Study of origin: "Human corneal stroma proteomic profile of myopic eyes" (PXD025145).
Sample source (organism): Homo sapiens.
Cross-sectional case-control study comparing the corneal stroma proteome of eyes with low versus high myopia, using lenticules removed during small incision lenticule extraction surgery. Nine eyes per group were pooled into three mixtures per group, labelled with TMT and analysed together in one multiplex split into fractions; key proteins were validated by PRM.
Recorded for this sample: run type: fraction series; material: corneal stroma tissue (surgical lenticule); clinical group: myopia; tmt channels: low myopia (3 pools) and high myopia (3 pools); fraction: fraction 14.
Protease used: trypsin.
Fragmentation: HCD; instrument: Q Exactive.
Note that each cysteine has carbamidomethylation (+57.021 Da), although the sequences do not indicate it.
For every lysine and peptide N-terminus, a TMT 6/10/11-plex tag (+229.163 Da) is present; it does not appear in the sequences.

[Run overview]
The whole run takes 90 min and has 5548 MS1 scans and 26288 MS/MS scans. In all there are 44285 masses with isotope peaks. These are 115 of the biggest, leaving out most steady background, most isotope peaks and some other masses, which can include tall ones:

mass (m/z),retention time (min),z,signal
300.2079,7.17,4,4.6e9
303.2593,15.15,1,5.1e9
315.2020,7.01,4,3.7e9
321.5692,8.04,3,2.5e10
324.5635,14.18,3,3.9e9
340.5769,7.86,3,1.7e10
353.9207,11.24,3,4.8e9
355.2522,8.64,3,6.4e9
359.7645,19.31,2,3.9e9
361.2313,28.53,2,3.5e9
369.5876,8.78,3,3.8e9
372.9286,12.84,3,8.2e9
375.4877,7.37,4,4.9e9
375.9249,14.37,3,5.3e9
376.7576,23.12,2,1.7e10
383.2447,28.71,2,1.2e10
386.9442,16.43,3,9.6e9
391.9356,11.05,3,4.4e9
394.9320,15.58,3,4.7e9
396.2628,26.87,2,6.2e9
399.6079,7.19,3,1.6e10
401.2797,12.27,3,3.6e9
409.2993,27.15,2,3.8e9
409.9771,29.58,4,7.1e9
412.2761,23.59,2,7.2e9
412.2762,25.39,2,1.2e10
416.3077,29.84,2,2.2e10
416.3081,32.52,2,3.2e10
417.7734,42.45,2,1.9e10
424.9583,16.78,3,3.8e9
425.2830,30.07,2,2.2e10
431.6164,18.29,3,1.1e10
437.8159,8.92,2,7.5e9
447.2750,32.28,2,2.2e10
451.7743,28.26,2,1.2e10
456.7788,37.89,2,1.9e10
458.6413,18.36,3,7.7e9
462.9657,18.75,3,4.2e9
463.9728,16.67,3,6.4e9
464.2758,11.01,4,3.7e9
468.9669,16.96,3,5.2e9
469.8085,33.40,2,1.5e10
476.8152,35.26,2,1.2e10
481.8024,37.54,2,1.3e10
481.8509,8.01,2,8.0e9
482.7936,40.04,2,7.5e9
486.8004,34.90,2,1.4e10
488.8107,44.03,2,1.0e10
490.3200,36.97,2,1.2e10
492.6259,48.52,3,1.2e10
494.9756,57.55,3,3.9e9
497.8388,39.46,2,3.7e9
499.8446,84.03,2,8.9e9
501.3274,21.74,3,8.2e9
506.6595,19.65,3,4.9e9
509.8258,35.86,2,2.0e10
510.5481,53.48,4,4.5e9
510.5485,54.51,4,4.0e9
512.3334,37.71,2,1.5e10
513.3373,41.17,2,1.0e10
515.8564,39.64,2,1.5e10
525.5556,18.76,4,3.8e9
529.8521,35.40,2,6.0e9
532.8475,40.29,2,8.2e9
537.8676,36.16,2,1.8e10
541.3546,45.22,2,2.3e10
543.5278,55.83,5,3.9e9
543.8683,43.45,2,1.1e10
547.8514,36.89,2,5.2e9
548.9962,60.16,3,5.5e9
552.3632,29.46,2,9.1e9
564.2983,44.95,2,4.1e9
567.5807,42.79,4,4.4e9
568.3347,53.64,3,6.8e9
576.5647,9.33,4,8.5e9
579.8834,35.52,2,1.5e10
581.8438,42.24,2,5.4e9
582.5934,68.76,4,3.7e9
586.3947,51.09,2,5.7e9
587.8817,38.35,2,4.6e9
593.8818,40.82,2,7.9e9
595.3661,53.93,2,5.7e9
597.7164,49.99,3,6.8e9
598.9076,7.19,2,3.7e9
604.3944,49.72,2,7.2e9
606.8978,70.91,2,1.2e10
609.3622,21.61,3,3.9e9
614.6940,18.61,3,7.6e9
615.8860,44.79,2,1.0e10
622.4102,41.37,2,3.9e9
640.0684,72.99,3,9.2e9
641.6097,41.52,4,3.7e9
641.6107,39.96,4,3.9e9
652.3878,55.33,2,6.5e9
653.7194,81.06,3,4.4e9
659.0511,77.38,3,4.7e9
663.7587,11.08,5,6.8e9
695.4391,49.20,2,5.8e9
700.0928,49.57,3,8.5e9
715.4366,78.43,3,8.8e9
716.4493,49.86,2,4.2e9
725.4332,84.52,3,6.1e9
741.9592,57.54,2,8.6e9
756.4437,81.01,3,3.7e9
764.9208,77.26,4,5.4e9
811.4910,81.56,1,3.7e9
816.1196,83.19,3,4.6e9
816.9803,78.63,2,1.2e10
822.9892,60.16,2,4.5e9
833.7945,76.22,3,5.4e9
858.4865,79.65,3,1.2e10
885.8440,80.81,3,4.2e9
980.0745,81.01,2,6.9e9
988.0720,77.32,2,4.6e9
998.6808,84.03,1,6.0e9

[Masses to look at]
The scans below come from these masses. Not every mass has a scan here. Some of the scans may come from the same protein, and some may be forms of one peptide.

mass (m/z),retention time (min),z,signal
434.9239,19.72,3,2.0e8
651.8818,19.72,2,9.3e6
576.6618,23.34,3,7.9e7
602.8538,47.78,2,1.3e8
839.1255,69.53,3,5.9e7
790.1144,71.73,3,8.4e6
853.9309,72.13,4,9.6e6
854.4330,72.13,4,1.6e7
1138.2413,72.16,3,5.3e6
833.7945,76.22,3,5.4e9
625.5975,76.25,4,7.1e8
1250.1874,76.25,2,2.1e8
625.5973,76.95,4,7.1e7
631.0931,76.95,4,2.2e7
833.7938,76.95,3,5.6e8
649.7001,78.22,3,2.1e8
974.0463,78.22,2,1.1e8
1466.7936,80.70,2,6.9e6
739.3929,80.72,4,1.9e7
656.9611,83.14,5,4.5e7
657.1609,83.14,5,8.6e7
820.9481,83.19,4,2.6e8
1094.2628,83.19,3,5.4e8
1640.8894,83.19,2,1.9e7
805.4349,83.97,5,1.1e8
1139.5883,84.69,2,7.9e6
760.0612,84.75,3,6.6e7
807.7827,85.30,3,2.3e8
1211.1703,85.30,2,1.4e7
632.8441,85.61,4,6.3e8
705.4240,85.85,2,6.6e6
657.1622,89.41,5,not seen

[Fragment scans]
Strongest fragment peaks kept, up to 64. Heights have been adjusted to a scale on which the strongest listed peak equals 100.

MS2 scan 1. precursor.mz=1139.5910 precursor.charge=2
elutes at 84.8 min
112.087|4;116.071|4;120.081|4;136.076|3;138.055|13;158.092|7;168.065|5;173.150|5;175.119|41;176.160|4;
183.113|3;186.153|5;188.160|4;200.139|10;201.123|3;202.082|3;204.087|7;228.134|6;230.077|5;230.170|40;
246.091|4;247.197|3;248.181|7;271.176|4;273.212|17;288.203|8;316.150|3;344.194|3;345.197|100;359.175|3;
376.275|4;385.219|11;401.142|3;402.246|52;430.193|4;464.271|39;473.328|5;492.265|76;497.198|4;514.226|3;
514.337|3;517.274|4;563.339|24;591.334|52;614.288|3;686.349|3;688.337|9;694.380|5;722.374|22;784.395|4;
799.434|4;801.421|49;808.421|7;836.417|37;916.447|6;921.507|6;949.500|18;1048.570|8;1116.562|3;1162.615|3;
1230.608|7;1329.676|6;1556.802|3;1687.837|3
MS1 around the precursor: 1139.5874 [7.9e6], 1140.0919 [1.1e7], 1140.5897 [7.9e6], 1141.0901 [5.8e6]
Sequence: DFVMNLVNSLDIGNDNIR
P(correct): 0.99
Other possibilities: n/a
Identified fragments:
112.09: imm R-NH3
120.08: imm F
158.09: y1-NH3
175.12: y1
183.11: SL-H2O internal
200.14: NL-CO internal
201.12: SL internal
202.08: NS internal
228.13: NL internal
230.08: ND internal
230.17: cleaved tag
246.09: MN internal
271.18: y2-NH3
288.20: y2
316.15: SLD internal
345.20: b1
359.18: MNL internal
385.22: y3-NH3
401.14: GNDN internal
402.25: y3
430.19: NSLD internal
464.27: a2
492.27: b2
517.27: y4
563.34: a3
591.33: b3
614.29: y5-NH3
688.34: y6
694.38: a4
722.37: b4
784.40: y7-NH3
801.42: y7
808.42: a5
836.42: b5
916.45: y8
921.51: a6
949.50: b6
1048.57: b7
1116.56: y10
1162.62: b8
1230.61: y11
1329.68: y12
1556.80: y14
1687.84: y15

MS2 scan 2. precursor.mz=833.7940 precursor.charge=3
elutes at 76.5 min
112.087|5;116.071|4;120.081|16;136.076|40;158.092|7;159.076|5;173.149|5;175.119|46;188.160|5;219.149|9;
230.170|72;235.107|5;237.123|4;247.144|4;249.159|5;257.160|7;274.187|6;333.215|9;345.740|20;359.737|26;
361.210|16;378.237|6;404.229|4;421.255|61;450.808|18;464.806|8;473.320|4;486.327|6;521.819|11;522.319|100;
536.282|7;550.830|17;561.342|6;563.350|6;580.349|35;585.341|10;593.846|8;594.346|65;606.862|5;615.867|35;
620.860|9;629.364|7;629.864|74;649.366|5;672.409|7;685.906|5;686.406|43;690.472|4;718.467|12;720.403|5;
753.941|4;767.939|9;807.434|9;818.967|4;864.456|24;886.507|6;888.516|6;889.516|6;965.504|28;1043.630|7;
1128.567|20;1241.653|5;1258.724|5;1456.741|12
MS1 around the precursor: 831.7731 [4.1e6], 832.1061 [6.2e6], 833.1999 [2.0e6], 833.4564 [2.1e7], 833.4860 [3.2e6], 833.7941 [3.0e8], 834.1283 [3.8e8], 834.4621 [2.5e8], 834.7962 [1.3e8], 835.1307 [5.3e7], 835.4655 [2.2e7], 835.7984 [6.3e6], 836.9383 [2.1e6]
Sequence: MKPLDGSALYTGSALDFVR
P(correct): 0.99
Other possibilities: n/a
Identified fragments:
112.09: imm R-NH3
120.08: imm F
136.08: imm Y
158.09: y1-NH3
159.08: SA internal
175.12: y1
219.15: FV-CO internal
230.17: cleaved tag
247.14: FV internal
257.16: y2-NH3
274.19: y2
333.22: a1
359.74: b2++
361.21: b1
421.26: y3
464.81: b4++
522.32: b5++
536.28: y4
550.83: b6++
585.34: b7-H2O++
594.35: b7++
620.86: b8-H2O++
629.86: b8++
649.37: y5
686.41: b9++
690.47: a2
718.47: b2
720.40: y6
767.94: b10++
807.43: y7
864.46: y8
965.50: y9
1043.63: b5
1128.57: y10
1241.65: y11
1258.72: b8
1456.74: y14

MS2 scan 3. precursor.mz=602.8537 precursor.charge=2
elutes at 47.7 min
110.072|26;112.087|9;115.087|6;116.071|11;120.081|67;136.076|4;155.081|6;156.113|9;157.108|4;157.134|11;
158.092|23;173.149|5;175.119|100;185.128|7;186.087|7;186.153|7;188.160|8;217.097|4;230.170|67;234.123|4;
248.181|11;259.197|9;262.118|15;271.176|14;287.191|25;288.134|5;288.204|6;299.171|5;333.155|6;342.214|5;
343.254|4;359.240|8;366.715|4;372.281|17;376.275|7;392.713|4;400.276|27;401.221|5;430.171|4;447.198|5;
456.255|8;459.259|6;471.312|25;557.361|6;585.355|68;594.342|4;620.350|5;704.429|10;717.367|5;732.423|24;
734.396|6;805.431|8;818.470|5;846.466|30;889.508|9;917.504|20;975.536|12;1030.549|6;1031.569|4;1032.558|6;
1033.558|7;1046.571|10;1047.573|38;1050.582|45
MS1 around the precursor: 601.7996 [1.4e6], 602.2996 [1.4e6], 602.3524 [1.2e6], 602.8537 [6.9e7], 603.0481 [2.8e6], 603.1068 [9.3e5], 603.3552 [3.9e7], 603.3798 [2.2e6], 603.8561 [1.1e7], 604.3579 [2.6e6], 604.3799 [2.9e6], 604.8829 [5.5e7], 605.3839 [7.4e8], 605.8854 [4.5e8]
Sequence: GLANFNAIR
P(correct): 0.99
Other possibilities: n/a
Identified fragments:
112.09: imm R-NH3
120.08: imm F
157.11: y1-H2O
157.13: LA-CO internal
158.09: y1-NH3
175.12: y1
185.13: LA internal
186.09: AN internal
230.17: cleaved tag
234.12: NF-CO internal
259.20: a1
262.12: NF internal
271.18: y2-NH3
287.19: b1
288.20: y2
299.17: LAN internal
333.16: ANF internal
342.21: y3-NH3
359.24: y3
372.28: a2
400.28: b2
447.20: ANFN internal
456.26: y4-NH3
471.31: b3
557.36: a4
585.36: b4
594.34: p-NH3++
620.35: y5
704.43: a5
717.37: y6-NH3
732.42: b5
734.40: y6
805.43: y7
818.47: a6
846.47: b6
889.51: a7
917.50: b7

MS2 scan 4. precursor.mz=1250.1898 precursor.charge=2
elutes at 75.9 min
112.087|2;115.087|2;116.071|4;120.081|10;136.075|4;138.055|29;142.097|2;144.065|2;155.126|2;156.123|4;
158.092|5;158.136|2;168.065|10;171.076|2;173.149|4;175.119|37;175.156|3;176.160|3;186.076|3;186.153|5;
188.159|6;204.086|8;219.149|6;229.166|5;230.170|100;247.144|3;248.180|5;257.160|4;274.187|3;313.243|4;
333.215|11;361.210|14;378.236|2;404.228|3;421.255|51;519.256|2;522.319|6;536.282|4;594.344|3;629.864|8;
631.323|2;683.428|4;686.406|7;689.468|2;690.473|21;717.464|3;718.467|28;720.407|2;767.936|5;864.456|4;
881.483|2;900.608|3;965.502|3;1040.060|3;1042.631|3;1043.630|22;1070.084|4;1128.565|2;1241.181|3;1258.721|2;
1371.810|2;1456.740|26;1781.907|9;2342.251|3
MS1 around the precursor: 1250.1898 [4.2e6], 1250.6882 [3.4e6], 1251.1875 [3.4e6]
The same neutral mass as scan 2, in a different charge state. Shared peaks include that scan's y2, y3, y4, y6, y8, y9, y10 and y14.
Sequence: MKPLDGSALYTGSALDFVR
P(correct): 0.99
Other possibilities: n/a
Identified fragments:
112.09: imm R-NH3
120.08: imm F
136.08: imm Y
158.09: y1-NH3
175.12: y1
219.15: FV-CO internal
230.17: cleaved tag
247.14: FV internal
257.16: y2-NH3
274.19: y2
333.22: a1
361.21: b1
404.23: y3-NH3
421.26: y3
519.26: y4-NH3
536.28: y4
683.43: KPLD internal
686.41: b9++
690.47: a2
718.47: b2
720.41: y6
767.94: b10++
864.46: y8
881.48: b13-H2O++
965.50: y9
1040.06: b16++
1043.63: b5
1070.08: y18++
1128.57: y10
1241.18: p-H2O++
1258.72: b8
1371.81: b9
1456.74: y14
1781.91: y17

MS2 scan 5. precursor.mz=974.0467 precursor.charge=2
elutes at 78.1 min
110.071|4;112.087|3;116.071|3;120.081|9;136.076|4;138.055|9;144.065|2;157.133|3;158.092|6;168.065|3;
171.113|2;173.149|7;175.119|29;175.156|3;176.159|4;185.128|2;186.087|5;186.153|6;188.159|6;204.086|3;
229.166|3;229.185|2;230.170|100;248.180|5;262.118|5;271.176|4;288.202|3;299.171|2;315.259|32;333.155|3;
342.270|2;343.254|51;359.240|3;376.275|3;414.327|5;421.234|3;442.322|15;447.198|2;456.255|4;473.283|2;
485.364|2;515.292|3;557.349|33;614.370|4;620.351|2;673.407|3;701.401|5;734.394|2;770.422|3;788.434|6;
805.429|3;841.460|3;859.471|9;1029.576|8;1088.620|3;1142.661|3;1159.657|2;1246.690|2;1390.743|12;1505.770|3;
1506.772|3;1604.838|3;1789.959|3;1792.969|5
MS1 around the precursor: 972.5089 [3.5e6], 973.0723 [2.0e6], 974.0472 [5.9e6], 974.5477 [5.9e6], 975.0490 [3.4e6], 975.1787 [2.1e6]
Compared with scan 3, this peptide measures about 742.39 Da heavier. Shared peaks include that scan's y1, y2, y3, y5, y6 and y7. Shifted by that mass: scan 3's b1 to 1029.58 (b9 here), b2 to 1142.66 (b10 here).
Sequence: LVDGSSALGLANFNAIR
P(correct): 0.99
Other possibilities: n/a
Identified fragments:
112.09: imm R-NH3
120.08: imm F
157.13: AL-CO internal
158.09: y1-NH3
171.11: LG internal
175.12: y1
185.13: AL internal
186.09: AN internal
230.17: cleaved tag
262.12: NF internal
271.18: y2-NH3
288.20: y2
299.17: LAN internal
315.26: a1
333.16: ANF internal
343.25: b1
359.24: y3
414.33: a2
442.32: b2
447.20: ANFN internal
456.26: y4-NH3
473.28: y4
557.35: b3
614.37: b4
620.35: y5
673.41: a5
701.40: b5
734.39: y6
770.42: b6-H2O
788.43: b6
805.43: y7
841.46: b7-H2O
859.47: b7
1029.58: b9
1088.62: y10
1142.66: b10
1159.66: y11
1246.69: y12
1390.74: y14
1505.77: y15
1506.77: y15 iso1
1604.84: y16

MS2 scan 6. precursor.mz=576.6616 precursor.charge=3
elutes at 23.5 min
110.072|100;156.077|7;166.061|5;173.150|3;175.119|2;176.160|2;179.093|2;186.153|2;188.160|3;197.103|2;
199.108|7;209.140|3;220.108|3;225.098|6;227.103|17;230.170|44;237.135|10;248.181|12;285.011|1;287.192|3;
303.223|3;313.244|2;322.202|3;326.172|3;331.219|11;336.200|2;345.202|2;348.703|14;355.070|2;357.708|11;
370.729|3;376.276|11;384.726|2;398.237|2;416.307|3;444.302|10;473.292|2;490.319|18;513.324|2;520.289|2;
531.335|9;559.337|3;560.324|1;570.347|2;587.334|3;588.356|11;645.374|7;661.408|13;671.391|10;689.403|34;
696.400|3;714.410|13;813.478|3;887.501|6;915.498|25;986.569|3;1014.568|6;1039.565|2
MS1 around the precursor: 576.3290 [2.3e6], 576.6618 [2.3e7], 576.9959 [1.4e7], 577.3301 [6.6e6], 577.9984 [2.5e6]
Sequence: TLSGTPEVHSNK
P(correct): 0.99
Other possibilities: n/a
Identified fragments:
110.07: imm H
197.10: HS-CO internal
199.11: TP internal
209.14: VH-CO internal
225.10: HS internal
227.10: PE internal
230.17: cleaved tag
237.14: VH internal
303.22: a1
326.17: PEV internal
331.22: b1
348.70: y4-H2O++
357.71: y4++
376.28: y1
398.24: y5-H2O++
416.31: a2
444.30: b2
473.29: y2-NH3
490.32: y2
513.32: b3-H2O
520.29: y7++
531.34: b3
559.34: y3-H2O
560.32: y3-NH3
570.35: b4-H2O
588.36: b4
661.41: a5
671.39: b5-H2O
689.40: b5
696.40: y4-H2O
714.41: y4
813.48: y5
887.50: a7
915.50: b7
986.57: a8
1014.57: b8
1039.57: y7

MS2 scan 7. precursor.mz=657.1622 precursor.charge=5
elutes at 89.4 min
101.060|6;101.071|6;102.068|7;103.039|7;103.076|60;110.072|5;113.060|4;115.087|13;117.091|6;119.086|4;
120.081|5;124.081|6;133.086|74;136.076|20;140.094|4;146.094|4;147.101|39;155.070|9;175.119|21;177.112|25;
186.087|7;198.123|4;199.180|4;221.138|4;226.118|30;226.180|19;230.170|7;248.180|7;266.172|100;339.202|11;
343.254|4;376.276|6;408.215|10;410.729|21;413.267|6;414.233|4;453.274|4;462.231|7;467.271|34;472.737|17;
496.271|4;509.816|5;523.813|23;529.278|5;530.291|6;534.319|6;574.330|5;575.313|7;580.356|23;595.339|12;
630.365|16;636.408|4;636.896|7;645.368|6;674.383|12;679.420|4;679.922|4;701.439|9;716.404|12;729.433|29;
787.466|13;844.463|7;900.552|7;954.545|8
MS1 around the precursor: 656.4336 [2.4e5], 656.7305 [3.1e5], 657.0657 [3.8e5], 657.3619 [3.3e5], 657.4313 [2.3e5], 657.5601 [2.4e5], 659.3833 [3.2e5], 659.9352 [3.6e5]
Sequence: EHVPQLLLLLTAGQSEDSYLQAANALTR isolated at M+1
P(correct): 0.90
Other possibilities: n/a
Identified fragments:
101.07: imm Q
110.07: imm H
136.08: imm Y
175.12: y1
230.17: cleaved tag
339.20: PQL internal
410.73: b5++
467.27: b6++
496.27: b2
523.81: b7++
574.33: y5
580.36: b8++
595.34: b3
636.90: b9++
645.37: y6
674.38: b4-H2O
716.40: y7
844.46: y8

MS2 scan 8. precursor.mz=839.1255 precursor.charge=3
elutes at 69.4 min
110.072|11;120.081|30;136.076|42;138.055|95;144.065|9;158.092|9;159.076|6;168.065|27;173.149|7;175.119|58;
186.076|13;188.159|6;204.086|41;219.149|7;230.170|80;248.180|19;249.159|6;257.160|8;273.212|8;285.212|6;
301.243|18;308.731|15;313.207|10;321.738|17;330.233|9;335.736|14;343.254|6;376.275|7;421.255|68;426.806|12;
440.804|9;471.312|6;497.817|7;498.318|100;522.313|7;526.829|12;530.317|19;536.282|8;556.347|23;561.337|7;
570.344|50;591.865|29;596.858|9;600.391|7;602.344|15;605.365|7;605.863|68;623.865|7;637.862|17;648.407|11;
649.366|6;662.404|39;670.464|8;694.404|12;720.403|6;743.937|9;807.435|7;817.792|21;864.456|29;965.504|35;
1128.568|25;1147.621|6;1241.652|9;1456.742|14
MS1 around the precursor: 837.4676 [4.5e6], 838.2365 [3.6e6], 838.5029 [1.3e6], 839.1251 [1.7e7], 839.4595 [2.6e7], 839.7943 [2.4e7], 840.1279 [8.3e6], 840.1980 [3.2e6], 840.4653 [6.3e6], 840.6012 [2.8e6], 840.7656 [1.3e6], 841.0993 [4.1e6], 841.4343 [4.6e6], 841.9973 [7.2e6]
Relative to scan 4, the neutral mass is about 15.99 Da heavier. Recurring here: scan 4's y1, y3, y4, y6, y8, y9, y10 and y14. Shifted by that mass, divided by the ion's charge: that scan's b9++ to 694.40.
Sequence: M(+15.99)KPLDGSALYTGSALDFVR
P(correct): 0.99
Other possibilities: n/a
Identified fragments:
120.08: imm F
136.08: imm Y
158.09: y1-NH3
175.12: y1
230.17: cleaved tag
257.16: y2-NH3
421.26: y3
530.32: b5++
536.28: y4
602.34: b7++
637.86: b8++
649.37: y5
670.46: b2-CH4SO
694.40: b9++
720.40: y6
807.44: y7
817.79: p-CH4SO+++
864.46: y8
965.50: y9
1128.57: y10
1241.65: y11
1456.74: y14

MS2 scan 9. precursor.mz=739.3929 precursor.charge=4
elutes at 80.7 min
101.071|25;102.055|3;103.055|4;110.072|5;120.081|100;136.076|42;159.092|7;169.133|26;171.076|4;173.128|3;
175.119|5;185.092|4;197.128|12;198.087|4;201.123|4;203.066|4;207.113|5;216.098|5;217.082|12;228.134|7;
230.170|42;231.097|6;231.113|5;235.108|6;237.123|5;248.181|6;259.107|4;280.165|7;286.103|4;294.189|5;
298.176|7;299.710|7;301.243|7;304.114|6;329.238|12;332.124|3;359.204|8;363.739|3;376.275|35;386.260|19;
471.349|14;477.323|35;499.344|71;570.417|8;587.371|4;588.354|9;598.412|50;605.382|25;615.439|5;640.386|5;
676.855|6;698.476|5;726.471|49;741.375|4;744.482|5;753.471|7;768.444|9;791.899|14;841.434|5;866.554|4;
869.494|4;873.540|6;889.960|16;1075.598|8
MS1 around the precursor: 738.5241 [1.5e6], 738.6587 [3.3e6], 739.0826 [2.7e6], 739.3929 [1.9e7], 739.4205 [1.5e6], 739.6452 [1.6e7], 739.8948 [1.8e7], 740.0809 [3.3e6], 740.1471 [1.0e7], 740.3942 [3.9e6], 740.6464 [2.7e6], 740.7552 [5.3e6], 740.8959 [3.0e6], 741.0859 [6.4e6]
Sequence: VGLVQFSDTPVTEFSLNTYQTK plus a sodium ion in place of a proton (+21.982 Da), site not determined
P(correct): 0.90
Other possibilities: n/a
Identified fragments:
101.07: imm Q
120.08: imm F
136.08: imm Y
169.13: PV-CO internal
173.13: VT-CO internal
197.13: PV internal
198.09: NT-H2O internal
201.12: VT internal
203.07: SD internal
207.11: FS-CO internal
216.10: NT internal
217.08: DT internal
228.13: VQ internal
230.17: cleaved tag
235.11: FS internal
280.17: TPV-H2O internal
286.10: SDT-H2O internal
294.19: y3-H2O++
298.18: TPV internal
301.24: a1
304.11: SDT internal
329.24: b1
376.28: y1
386.26: b2
471.35: a3
477.32: y2
499.34: b3
570.42: a4
587.37: y3-H2O
588.35: y3-NH3
598.41: b4
605.38: y3
698.48: a5
726.47: b5
741.38: y10++
768.44: y4
791.90: y11++
841.43: y12++
869.49: y5
873.54: b6
889.96: y13++
1075.60: b8

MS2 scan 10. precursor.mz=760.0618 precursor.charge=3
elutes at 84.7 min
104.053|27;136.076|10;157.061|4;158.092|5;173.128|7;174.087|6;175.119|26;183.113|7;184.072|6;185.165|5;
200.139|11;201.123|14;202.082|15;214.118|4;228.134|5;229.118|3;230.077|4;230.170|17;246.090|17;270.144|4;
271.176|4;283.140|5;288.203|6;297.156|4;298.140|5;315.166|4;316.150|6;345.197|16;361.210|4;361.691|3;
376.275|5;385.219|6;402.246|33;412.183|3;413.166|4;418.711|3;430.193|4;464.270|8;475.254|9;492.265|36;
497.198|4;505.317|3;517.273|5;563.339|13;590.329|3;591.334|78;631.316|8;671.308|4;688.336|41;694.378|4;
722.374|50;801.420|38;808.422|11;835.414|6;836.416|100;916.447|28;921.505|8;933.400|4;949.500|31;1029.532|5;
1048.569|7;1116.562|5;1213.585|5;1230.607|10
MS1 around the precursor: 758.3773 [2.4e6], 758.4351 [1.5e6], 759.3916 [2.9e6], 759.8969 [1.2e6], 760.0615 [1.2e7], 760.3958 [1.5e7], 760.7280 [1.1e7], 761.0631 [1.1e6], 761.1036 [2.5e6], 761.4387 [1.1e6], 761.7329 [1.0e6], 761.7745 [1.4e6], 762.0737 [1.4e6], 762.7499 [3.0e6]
Same neutral mass as scan 1, at another charge and at about the same time. Shared peaks include that scan's y2, y3, y4, y6, y7, y8, y10 and y11.
Sequence: DFVMNLVNSLDIGNDNIR
P(correct): 0.99
Other possibilities: n/a
Identified fragments:
104.05: imm M
158.09: y1-NH3
173.13: SL-CO internal
174.09: NS-CO internal
175.12: y1
183.11: SL-H2O internal
184.07: NS-H2O internal
200.14: NL-CO internal
201.12: SL internal
202.08: NS internal
214.12: VN internal
228.13: NL internal
229.12: LD internal
230.08: ND internal
230.17: cleaved tag
246.09: MN internal
271.18: y2-NH3
288.20: y2
297.16: NSL-H2O internal
298.14: SLD-H2O internal
315.17: NSL internal
316.15: SLD internal
345.20: b1
385.22: y3-NH3
402.25: y3
430.19: NSLD internal
464.27: a2
492.27: b2
517.27: y4
563.34: a3
591.33: b3
631.32: y5
671.31: y6-NH3
688.34: y6
694.38: a4
722.37: b4
801.42: y7
808.42: a5
835.41: y15-H2O++
836.42: b5
916.45: y8
921.51: a6
949.50: b6
1029.53: y9
1048.57: b7
1116.56: y10
1213.59: y11-NH3
1230.61: y11

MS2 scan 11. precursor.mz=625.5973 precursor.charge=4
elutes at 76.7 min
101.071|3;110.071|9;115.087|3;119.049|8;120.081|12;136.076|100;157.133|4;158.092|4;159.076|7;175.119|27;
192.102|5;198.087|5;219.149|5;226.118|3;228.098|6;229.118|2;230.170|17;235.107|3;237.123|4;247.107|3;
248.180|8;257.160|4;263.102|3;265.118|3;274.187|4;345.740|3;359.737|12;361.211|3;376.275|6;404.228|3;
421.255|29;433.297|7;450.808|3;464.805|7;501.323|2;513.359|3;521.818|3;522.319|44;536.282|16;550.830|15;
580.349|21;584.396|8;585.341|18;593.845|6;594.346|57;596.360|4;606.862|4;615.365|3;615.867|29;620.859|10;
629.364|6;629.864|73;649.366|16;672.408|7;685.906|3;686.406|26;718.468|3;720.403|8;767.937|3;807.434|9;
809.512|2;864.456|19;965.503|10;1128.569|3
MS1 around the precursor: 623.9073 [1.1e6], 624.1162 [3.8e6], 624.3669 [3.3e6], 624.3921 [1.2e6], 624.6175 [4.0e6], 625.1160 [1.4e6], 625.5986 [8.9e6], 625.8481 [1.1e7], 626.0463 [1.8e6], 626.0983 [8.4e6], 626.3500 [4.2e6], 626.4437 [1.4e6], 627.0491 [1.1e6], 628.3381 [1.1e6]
Same neutral mass as scan 2, in a different charge state and at about the same time. Shared peaks include scan 2's y3, y4, y5, y6, y7, y8, y9 and y10.
Sequence: MKPLDGSALYTGSALDFVR
P(correct): 0.99
Other possibilities: n/a
Identified fragments:
120.08: imm F
136.08: imm Y
158.09: y1-NH3
159.08: SA internal
175.12: y1
229.12: LD internal
230.17: cleaved tag
235.11: DF-CO internal
237.12: YT-CO internal
247.11: YT-H2O internal
257.16: y2-NH3
263.10: DF internal
265.12: YT internal
274.19: y2
359.74: b2++
361.21: b1
421.26: y3
464.81: b4++
522.32: b5++
536.28: y4
550.83: b6++
585.34: b7-H2O++
594.35: b7++
620.86: b8-H2O++
629.86: b8++
649.37: y5
686.41: b9++
718.47: b2
720.40: y6
767.94: b10++
807.43: y7
864.46: y8
965.50: y9
1128.57: y10

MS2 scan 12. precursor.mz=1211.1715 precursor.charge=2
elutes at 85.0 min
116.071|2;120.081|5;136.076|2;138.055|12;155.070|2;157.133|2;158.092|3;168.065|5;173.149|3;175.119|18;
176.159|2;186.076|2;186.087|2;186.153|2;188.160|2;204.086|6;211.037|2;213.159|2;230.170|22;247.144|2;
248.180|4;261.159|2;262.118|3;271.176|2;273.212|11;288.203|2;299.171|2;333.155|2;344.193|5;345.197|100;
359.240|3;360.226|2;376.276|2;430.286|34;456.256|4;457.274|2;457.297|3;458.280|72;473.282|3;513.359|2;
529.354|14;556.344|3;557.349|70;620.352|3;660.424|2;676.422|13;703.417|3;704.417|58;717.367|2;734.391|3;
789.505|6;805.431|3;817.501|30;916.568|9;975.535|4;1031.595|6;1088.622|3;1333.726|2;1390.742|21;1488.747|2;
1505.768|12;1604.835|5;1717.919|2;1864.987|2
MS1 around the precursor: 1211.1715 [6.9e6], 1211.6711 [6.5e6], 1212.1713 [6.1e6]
Compared with scan 5, this peptide measures about 474.25 Da heavier. Recurring here: scan 5's y3, y4, y5, y6, y7, y14, y15 and y16. Shifted by that mass: scan 5's b1 to 817.50 (b5 here), b2 to 916.57 (b6 here), b3 to 1031.60 (b7 here), b4 to 1088.62 (b8 here), b7 to 1333.73 (b11 here).
Sequence: DIVFLVDGSSALGLANFNAIR
P(correct): 0.99
Other possibilities: n/a
Identified fragments:
120.08: imm F
158.09: y1-NH3
175.12: y1
186.09: AN internal
213.16: IV internal
230.17: cleaved tag
247.14: VF internal
261.16: FL internal
262.12: NF internal
271.18: y2-NH3
288.20: y2
299.17: LAN internal
333.16: ANF internal
345.20: b1
359.24: y3
360.23: IVF internal
430.29: a2
456.26: y4-NH3
458.28: b2
473.28: y4
529.35: a3
557.35: b3
620.35: y5
676.42: a4
704.42: b4
717.37: y6-NH3
734.39: y6
789.51: a5
805.43: y7
817.50: b5
916.57: b6
975.54: y9
1031.60: b7
1088.62: b8
1333.73: b11
1390.74: y14
1488.75: y15-NH3
1505.77: y15
1604.84: y16
1717.92: y17
1864.99: y18

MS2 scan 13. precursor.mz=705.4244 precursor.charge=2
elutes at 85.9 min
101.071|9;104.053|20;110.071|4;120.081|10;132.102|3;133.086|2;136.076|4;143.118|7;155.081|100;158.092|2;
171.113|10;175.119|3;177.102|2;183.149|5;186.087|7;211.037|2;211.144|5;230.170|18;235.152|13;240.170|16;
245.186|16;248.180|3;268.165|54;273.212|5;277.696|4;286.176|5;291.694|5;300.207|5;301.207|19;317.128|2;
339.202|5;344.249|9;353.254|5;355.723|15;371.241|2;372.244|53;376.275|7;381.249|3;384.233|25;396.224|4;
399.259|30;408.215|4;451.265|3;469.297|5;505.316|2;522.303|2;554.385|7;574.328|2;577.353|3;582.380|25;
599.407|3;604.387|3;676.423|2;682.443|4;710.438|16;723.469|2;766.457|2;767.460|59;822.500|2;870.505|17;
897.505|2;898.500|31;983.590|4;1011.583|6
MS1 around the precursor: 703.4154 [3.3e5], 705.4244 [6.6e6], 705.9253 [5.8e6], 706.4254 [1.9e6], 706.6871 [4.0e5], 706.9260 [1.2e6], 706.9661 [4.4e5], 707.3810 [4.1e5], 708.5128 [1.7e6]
Sequence: AAPLQGMLPGLL
P(correct): 0.99
Other possibilities: n/a
Identified fragments:
101.07: imm Q
104.05: imm M
132.10: y1
143.12: GL-CO internal
155.08: PG internal
158.09: QG-CO internal
171.11: GL internal
183.15: PL-CO internal
186.09: QG internal
211.14: PL internal
230.17: cleaved tag
245.19: y2
268.17: LPG internal
273.21: a1
301.21: b1
317.13: QGM internal
339.20: PLQ internal
344.25: a2
372.24: b2
381.25: y4-H2O
396.22: PLQG internal
399.26: y4
469.30: b3
554.39: a4
582.38: b4
682.44: a5
710.44: b5
767.46: b6
870.51: a7
898.50: b7
983.59: a8
1011.58: b8

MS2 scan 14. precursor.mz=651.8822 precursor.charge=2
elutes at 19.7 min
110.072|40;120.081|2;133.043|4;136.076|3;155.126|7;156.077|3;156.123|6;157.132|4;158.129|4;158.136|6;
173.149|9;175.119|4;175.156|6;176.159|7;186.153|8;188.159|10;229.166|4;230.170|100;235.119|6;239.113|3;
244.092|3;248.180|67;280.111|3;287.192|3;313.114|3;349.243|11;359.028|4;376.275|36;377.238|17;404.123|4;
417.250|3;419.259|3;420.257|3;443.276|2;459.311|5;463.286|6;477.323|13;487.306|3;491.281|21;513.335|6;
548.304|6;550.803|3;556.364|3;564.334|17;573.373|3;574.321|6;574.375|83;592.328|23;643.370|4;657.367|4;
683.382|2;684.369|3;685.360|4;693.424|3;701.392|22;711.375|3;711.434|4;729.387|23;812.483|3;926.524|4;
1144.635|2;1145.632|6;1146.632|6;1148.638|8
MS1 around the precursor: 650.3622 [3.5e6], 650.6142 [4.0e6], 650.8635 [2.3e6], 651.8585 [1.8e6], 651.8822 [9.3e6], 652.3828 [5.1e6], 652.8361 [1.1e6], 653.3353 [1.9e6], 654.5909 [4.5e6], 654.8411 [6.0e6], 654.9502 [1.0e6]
Sequence: FNTHPTK
P(correct): 0.99
Other possibilities: n/a
Identified fragments:
110.07: imm H
120.08: imm F
230.17: cleaved tag
235.12: HP internal
239.11: TH internal
349.24: a1
376.28: y1
377.24: b1
459.31: y2-H2O
463.29: a2
477.32: y2
491.28: b2
556.36: y3-H2O
564.33: a3
574.32: b3-H2O
574.38: y3
592.33: b3
643.37: p-NH3++
693.42: y4-H2O
701.39: a4
711.38: b4-H2O
711.43: y4
729.39: b4
812.48: y5
926.52: y6

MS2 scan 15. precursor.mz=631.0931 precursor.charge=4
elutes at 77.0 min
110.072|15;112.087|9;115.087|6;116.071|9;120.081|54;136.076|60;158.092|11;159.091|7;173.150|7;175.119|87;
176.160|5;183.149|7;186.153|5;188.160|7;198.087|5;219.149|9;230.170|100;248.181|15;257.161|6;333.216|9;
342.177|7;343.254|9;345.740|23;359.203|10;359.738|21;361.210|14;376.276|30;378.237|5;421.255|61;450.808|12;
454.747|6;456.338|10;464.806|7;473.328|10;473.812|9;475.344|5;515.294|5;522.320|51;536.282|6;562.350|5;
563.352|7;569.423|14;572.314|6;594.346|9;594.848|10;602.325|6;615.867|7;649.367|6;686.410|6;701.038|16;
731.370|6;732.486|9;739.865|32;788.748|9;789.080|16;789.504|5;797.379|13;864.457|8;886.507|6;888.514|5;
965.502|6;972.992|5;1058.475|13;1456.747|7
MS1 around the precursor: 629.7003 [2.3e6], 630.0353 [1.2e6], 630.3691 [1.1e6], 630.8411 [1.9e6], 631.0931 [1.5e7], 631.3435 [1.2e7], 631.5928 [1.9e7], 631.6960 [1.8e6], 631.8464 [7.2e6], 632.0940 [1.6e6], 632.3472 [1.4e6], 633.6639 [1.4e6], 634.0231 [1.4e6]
Sequence: unidentified

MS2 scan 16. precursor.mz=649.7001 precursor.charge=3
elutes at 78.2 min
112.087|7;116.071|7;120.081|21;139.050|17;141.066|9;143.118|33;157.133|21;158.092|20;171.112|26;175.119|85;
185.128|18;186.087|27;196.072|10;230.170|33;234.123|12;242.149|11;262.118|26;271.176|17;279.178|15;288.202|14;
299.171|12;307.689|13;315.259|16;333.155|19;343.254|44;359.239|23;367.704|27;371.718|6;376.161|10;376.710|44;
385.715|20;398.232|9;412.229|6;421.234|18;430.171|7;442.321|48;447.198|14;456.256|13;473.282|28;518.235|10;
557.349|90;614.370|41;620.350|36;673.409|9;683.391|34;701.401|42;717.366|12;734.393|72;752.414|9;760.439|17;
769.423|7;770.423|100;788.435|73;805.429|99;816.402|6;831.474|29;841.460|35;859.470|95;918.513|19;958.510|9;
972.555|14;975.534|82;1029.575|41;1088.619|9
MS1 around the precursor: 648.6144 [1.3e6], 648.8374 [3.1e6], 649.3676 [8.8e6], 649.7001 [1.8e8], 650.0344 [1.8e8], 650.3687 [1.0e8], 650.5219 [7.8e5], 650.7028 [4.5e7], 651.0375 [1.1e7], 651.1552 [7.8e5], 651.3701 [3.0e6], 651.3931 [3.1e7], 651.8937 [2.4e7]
Same neutral mass as scan 5, in a different charge state and at about the same time. The peaks in common include scan 5's y1, y2, y3, y4, y5, y6, y7 and y10.
Sequence: LVDGSSALGLANFNAIR
P(correct): 0.99
Other possibilities: n/a
Identified fragments:
112.09: imm R-NH3
120.08: imm F
143.12: LG-CO internal
157.13: AL-CO internal
158.09: y1-NH3
171.11: LG internal
175.12: y1
185.13: AL internal
186.09: AN internal
230.17: cleaved tag
234.12: NF-CO internal
242.15: ALG internal
262.12: NF internal
271.18: y2-NH3
288.20: y2
299.17: LAN internal
315.26: a1
333.16: ANF internal
343.25: b1
359.24: y3
367.70: y6++
376.16: NFN internal
442.32: b2
447.20: ANFN internal
456.26: y4-NH3
473.28: y4
557.35: b3
614.37: b4
620.35: y5
673.41: a5
683.39: b5-H2O
701.40: b5
717.37: y6-NH3
734.39: y6
760.44: a6
770.42: b6-H2O
788.44: b6
805.43: y7
831.47: a7
841.46: b7-H2O
859.47: b7
918.51: y8
958.51: y9-NH3
972.56: b8
975.53: y9
1029.58: b9
1088.62: y10

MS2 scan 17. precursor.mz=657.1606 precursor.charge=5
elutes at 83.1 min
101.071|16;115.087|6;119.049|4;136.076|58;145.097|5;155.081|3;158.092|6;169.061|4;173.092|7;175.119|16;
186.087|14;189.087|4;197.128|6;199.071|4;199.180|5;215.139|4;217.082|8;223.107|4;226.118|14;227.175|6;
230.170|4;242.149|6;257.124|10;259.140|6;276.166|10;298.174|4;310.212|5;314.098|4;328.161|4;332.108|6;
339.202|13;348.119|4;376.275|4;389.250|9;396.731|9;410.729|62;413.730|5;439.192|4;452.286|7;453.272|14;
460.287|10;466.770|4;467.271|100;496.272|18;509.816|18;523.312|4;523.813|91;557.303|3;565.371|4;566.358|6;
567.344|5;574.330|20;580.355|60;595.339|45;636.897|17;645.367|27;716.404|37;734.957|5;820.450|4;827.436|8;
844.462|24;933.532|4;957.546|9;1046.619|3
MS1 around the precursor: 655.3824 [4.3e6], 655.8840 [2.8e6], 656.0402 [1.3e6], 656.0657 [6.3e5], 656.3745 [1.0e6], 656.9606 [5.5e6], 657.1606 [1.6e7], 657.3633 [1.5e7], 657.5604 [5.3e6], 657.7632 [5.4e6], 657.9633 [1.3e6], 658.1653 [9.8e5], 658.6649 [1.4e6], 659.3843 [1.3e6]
Sequence: EHVPQLLLLLTAGQSEDSYLQAANALTR isolated at M+1
P(correct): 0.98
Other possibilities: n/a
Identified fragments:
101.07: imm Q
136.08: imm Y
145.10: TA-CO internal
155.08: TA-H2O internal
158.09: y1-NH3
173.09: TA internal
175.12: y1
186.09: GQ internal
189.09: SE-CO internal
197.13: VP internal
199.07: SE-H2O internal
199.18: LL-CO internal
215.14: LT internal
217.08: SE internal
226.12: PQ internal
227.18: LL internal
230.17: cleaved tag
242.15: QL internal
257.12: AGQ internal
259.14: y2-NH3
276.17: y2
298.17: b3++
314.10: SED-H2O internal
328.16: AANA internal
332.11: SED internal
339.20: PQL internal
389.25: y3
410.73: b5++
413.73: y8-H2O++
452.29: PQLL internal
460.29: y4
467.27: b6++
496.27: b2
523.81: b7++
557.30: y5-NH3
565.37: PQLLL internal
567.34: a3
574.33: y5
580.36: b8++
595.34: b3
636.90: b9++
645.37: y6
716.40: y7
734.96: b11-H2O++
820.45: b5
827.44: y8-NH3
844.46: y8
933.53: b6
957.55: y9
1046.62: b7

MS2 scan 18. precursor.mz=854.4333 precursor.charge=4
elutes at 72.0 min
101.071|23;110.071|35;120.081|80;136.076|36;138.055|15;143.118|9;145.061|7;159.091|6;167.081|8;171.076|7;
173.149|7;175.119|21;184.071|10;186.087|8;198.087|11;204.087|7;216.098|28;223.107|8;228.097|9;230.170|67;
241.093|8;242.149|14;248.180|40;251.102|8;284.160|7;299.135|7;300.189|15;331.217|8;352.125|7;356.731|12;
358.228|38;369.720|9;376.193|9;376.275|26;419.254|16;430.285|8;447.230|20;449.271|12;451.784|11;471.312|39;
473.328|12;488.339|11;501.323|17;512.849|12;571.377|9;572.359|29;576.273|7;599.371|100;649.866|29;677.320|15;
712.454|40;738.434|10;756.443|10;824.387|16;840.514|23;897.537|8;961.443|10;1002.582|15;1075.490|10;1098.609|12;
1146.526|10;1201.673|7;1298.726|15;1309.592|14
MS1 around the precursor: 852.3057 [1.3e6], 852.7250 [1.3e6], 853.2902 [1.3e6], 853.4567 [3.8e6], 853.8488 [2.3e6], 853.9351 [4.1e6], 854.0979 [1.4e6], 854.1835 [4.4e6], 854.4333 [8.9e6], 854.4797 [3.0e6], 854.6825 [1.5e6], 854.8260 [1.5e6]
Sequence: QLQLQGGSGLNTGSALSYVYANHFTEAGGSR isolated at M+2
P(correct): 0.95
Other possibilities: n/a
Identified fragments:
101.07: imm Q
110.07: imm H
120.08: imm F
136.08: imm Y
145.06: GS internal
175.12: y1
186.09: QG internal
198.09: NT-H2O internal
216.10: NT internal
223.11: SY-CO internal
230.17: cleaved tag
242.15: LQ internal
251.10: SY internal
358.23: b1
376.19: y4
447.23: y5
471.31: b2
571.38: a3
576.27: y6
599.37: b3
677.32: y7
712.45: b4
824.39: y8
840.51: b5
897.54: b6
961.44: y9
1075.49: y10
1098.61: b9
1146.53: y11
1309.59: y12

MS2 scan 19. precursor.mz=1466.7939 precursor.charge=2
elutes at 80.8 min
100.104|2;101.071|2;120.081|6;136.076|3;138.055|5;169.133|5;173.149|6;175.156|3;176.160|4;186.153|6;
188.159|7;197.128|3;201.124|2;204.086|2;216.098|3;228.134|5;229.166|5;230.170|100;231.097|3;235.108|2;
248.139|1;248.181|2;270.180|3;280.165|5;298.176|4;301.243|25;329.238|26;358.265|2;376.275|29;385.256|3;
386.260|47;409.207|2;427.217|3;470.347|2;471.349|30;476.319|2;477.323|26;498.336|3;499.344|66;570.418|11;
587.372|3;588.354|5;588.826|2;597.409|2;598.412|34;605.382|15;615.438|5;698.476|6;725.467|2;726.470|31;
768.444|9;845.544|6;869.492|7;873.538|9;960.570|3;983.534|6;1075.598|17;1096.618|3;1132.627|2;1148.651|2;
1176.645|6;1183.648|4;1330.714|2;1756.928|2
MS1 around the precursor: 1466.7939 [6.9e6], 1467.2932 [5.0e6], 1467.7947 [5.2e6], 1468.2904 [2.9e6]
Against scan 9, the neutral mass is about 21.97 Da lighter. Recurring here: that scan's b5, b6, b8, y1, y2, y3, y4 and y5.
Sequence: VGLVQFSDTPVTEFSLNTYQTK
P(correct): 0.99
Other possibilities: n/a
Identified fragments:
101.07: imm Q
120.08: imm F
136.08: imm Y
169.13: PV-CO internal
197.13: PV internal
201.12: VT internal
216.10: NT internal
228.13: VQ internal
230.17: cleaved tag
231.10: TE internal
235.11: FS internal
270.18: GLV internal
280.17: TPV-H2O internal
298.18: TPV internal
301.24: a1
329.24: b1
358.27: a2
376.28: y1
386.26: b2
427.22: PVTE internal
471.35: a3
477.32: y2
499.34: b3
570.42: a4
587.37: y3-H2O
588.35: y3-NH3
598.41: b4
605.38: y3
698.48: a5
726.47: b5
768.44: y4
845.54: a6
869.49: y5
873.54: b6
960.57: b7
983.53: y6
1075.60: b8
1096.62: y7
1148.65: a9
1176.65: b9
1183.65: y8
1330.71: y9
1756.93: y13

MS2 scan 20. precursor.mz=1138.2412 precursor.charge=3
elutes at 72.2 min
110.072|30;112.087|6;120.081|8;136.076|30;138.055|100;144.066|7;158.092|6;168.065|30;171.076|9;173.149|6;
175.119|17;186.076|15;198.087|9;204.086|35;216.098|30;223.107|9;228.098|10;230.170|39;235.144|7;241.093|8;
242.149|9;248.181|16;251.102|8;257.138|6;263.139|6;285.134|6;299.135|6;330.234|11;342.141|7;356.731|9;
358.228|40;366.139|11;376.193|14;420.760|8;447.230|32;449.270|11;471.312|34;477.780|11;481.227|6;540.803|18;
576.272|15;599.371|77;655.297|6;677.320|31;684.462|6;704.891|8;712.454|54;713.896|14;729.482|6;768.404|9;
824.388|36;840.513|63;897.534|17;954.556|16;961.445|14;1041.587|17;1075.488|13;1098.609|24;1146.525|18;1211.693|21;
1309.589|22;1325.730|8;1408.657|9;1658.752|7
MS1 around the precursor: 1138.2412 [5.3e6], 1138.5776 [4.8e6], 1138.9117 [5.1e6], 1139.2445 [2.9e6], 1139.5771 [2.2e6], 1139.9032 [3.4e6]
Sequence: QLQLQGGSGLNTGSALSYVYANHFTEAGGSR
P(correct): 0.99
Other possibilities: n/a
Identified fragments:
110.07: imm H
112.09: imm R-NH3
120.08: imm F
136.08: imm Y
158.09: y1-NH3
175.12: y1
198.09: NT-H2O internal
216.10: NT internal
223.11: SY-CO internal
230.17: cleaved tag
235.14: YV-CO internal
242.15: LQ internal
251.10: SY internal
257.14: HF-CO internal
263.14: YV internal
285.13: HF internal
330.23: a1
358.23: b1
376.19: y4
447.23: y5
471.31: b2
481.23: y9++
576.27: y6
599.37: b3
655.30: y12++
677.32: y7
684.46: a4
712.45: b4
824.39: y8
840.51: b5
897.53: b6
954.56: b7
961.45: y9
1041.59: b8
1075.49: y10
1098.61: b9
1146.53: y11
1211.69: b10
1309.59: y12
1325.73: b11
1408.66: y13
1658.75: y15

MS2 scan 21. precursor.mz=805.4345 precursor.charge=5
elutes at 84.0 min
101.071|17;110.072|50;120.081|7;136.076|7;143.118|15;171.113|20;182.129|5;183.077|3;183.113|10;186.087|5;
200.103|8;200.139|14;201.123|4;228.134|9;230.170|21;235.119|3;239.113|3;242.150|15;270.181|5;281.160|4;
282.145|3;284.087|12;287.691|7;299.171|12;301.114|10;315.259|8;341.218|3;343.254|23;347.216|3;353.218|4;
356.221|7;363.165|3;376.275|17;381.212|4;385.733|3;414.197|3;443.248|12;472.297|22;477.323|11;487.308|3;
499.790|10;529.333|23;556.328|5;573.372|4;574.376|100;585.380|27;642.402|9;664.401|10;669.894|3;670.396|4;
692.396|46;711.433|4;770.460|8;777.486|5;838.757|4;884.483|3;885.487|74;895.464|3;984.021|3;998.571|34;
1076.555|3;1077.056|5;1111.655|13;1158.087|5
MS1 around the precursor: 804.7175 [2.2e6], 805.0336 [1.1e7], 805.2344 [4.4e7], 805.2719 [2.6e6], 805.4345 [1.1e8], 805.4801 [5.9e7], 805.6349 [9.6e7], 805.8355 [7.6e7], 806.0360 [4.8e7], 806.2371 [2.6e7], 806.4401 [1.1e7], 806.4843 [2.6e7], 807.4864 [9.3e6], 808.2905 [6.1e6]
Sequence: LEIGQDLIQVAVAQYADTVRPEFYFNTHPTK isolated at M+1
P(correct): 0.98
Other possibilities: n/a
Identified fragments:
101.07: imm Q
110.07: imm H
120.08: imm F
136.08: imm Y
143.12: IG-CO internal
171.11: IG internal
183.11: TV-H2O internal
186.09: GQ internal
200.10: AQ internal
200.14: QV-CO internal
201.12: TV internal
228.13: QV internal
230.17: cleaved tag
235.12: HP internal
239.11: TH internal
242.15: IQ internal
270.18: VAV internal
287.69: y3++
299.17: IGQ internal
301.11: GQD internal
315.26: a1
341.22: IQV internal
343.25: b1
347.22: y4-H2O++
356.22: y4++
363.17: AQY internal
376.28: y1
414.20: IGQD internal
472.30: b2
477.32: y2
574.38: y3
585.38: b3
642.40: b4
711.43: y4
770.46: b5
838.76: y19+++
885.49: b6
895.46: y21+++
998.57: b7
1076.56: y16++
1077.06: y16++ iso1
1111.66: b8
1158.09: y17++

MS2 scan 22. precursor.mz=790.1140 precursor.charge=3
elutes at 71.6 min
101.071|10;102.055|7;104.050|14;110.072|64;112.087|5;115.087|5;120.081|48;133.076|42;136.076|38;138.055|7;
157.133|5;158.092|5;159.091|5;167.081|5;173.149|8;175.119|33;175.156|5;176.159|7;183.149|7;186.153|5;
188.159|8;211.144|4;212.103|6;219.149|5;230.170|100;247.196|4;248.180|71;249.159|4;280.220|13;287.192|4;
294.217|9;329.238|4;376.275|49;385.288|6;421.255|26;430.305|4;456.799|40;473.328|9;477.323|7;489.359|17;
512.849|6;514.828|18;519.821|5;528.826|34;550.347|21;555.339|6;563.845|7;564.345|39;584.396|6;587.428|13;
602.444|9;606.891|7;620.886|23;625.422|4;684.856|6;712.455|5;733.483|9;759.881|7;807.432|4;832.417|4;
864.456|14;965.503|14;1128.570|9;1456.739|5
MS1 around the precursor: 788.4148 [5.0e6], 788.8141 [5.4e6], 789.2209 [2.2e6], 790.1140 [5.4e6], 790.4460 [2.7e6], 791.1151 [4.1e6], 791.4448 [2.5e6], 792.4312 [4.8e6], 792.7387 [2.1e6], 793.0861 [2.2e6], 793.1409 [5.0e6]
Against scan 11, this peptide measures about 131.04 Da lighter. Recurring here: that scan's y1, y3, y7, y8, y9 and y10. Shifted by that mass, divided by the ion's charge: scan 11's b2 to 587.43 (b1 here), b2++ to 294.22 (b1++ here), b5++ to 456.80 (b4++ here), b7++ to 528.83 (b6++ here), b8++ to 564.35 (b7++ here).
Sequence: KPLDGSALYTGSALDFVR
P(correct): 0.99
Other possibilities: n/a
Identified fragments:
112.09: imm R-NH3
120.08: imm F
136.08: imm Y
158.09: y1-NH3
175.12: y1
230.17: cleaved tag
294.22: b1++
421.26: y3
456.80: b4++
519.82: b6-H2O++
528.83: b6++
555.34: b7-H2O++
564.35: b7++
587.43: b1
620.89: b8++
807.43: y7
864.46: y8
965.50: y9
1128.57: y10
1456.74: y14

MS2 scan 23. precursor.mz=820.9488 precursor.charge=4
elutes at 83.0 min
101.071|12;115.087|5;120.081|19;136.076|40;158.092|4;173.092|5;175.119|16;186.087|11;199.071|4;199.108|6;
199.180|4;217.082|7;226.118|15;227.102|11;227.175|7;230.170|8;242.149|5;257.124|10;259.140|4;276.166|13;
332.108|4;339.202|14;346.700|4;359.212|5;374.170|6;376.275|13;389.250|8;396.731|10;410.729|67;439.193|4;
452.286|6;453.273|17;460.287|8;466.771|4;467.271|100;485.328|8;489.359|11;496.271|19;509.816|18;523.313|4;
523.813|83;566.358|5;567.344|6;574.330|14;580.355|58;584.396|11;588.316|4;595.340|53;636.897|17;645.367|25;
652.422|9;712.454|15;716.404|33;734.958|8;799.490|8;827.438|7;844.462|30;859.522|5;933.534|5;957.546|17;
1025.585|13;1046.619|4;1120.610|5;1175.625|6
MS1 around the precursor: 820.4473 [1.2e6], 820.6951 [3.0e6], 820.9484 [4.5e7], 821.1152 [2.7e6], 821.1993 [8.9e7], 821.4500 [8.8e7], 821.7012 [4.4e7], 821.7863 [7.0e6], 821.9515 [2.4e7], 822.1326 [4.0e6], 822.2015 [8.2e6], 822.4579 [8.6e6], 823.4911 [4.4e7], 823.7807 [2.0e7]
Sequence: EHVPQLLLLLTAGQSEDSYLQAANALTR
P(correct): 0.99
Other possibilities: n/a
Identified fragments:
101.07: imm Q
136.08: imm Y
158.09: y1-NH3
173.09: TA internal
175.12: y1
186.09: GQ internal
199.07: SE-H2O internal
199.18: LL-CO internal
217.08: SE internal
226.12: PQ internal
227.18: LL internal
230.17: cleaved tag
242.15: QL internal
257.12: AGQ internal
259.14: y2-NH3
276.17: y2
332.11: SED internal
339.20: PQL internal
346.70: b4++
359.21: b1
389.25: y3
410.73: b5++
452.29: PQLL internal
460.29: y4
467.27: b6++
496.27: b2
523.81: b7++
567.34: a3
574.33: y5
580.36: b8++
595.34: b3
636.90: b9++
645.37: y6
716.40: y7
734.96: b11-H2O++
827.44: y8-NH3
844.46: y8
933.53: b6
957.55: y9
1046.62: b7
1120.61: y10

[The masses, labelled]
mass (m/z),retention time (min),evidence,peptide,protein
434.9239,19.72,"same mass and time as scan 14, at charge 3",FNTHPTK,COL6A3
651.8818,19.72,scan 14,FNTHPTK,COL6A3
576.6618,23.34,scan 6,TLSGTPEVHSNK,COL6A3
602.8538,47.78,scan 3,GLANFNAIR,COL6A3
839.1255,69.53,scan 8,M(+15.99)KPLDGSALYTGSALDFVR,COL6A3
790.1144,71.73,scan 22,KPLDGSALYTGSALDFVR,COL6A3
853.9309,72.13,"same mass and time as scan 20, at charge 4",QLQLQGGSGLNTGSALSYVYANHFTEAGGSR,COL6A3
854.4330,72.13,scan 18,QLQLQGGSGLNTGSALSYVYANHFTEAGGSR isolated at M+2,COL6A3
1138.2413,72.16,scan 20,QLQLQGGSGLNTGSALSYVYANHFTEAGGSR,COL6A3
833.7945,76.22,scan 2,MKPLDGSALYTGSALDFVR,COL6A3
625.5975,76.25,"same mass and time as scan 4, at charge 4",MKPLDGSALYTGSALDFVR,COL6A3
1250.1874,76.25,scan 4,MKPLDGSALYTGSALDFVR,COL6A3
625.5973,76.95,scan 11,MKPLDGSALYTGSALDFVR,COL6A3
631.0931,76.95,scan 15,unassigned,-
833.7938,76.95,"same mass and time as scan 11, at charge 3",MKPLDGSALYTGSALDFVR,COL6A3
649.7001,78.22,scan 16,LVDGSSALGLANFNAIR,COL6A3
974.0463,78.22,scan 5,LVDGSSALGLANFNAIR,COL6A3
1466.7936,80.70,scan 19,VGLVQFSDTPVTEFSLNTYQTK,COL6A3
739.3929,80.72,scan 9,"VGLVQFSDTPVTEFSLNTYQTK and a sodium ion in place of a proton (+21.982 Da), position not fixed by the fragments",COL6A3
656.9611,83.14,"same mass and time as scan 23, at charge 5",EHVPQLLLLLTAGQSEDSYLQAANALTR,COL6A3
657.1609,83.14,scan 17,EHVPQLLLLLTAGQSEDSYLQAANALTR isolated at M+1,COL6A3
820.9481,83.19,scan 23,EHVPQLLLLLTAGQSEDSYLQAANALTR,COL6A3
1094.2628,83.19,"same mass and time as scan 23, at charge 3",EHVPQLLLLLTAGQSEDSYLQAANALTR,COL6A3
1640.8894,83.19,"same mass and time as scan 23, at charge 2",EHVPQLLLLLTAGQSEDSYLQAANALTR,COL6A3
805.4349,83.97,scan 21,LEIGQDLIQVAVAQYADTVRPEFYFNTHPTK isolated at M+1,COL6A3
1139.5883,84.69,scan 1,DFVMNLVNSLDIGNDNIR,COL6A3
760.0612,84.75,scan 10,DFVMNLVNSLDIGNDNIR,COL6A3
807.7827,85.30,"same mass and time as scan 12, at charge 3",DIVFLVDGSSALGLANFNAIR,COL6A3
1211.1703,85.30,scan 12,DIVFLVDGSSALGLANFNAIR,COL6A3
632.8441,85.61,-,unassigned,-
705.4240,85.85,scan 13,AAPLQGMLPGLL,COL6A3
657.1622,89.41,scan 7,EHVPQLLLLLTAGQSEDSYLQAANALTR isolated at M+1,COL6A3

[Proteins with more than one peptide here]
- Scans 1, 2, 3, 4, 5, 6, 7, 8, 9, 10, 11, 12, 13, 14, 16, 17, 18, 19, 20, 21, 22 and 23: 13 peptides of Collagen alpha-3(VI) chain (COL6A3, P12111). These scans cover residues 445-465, 475-505, 515-533, 610-621, 626-637, 660-699, 708-738 and 741-768 of its 3177 residues.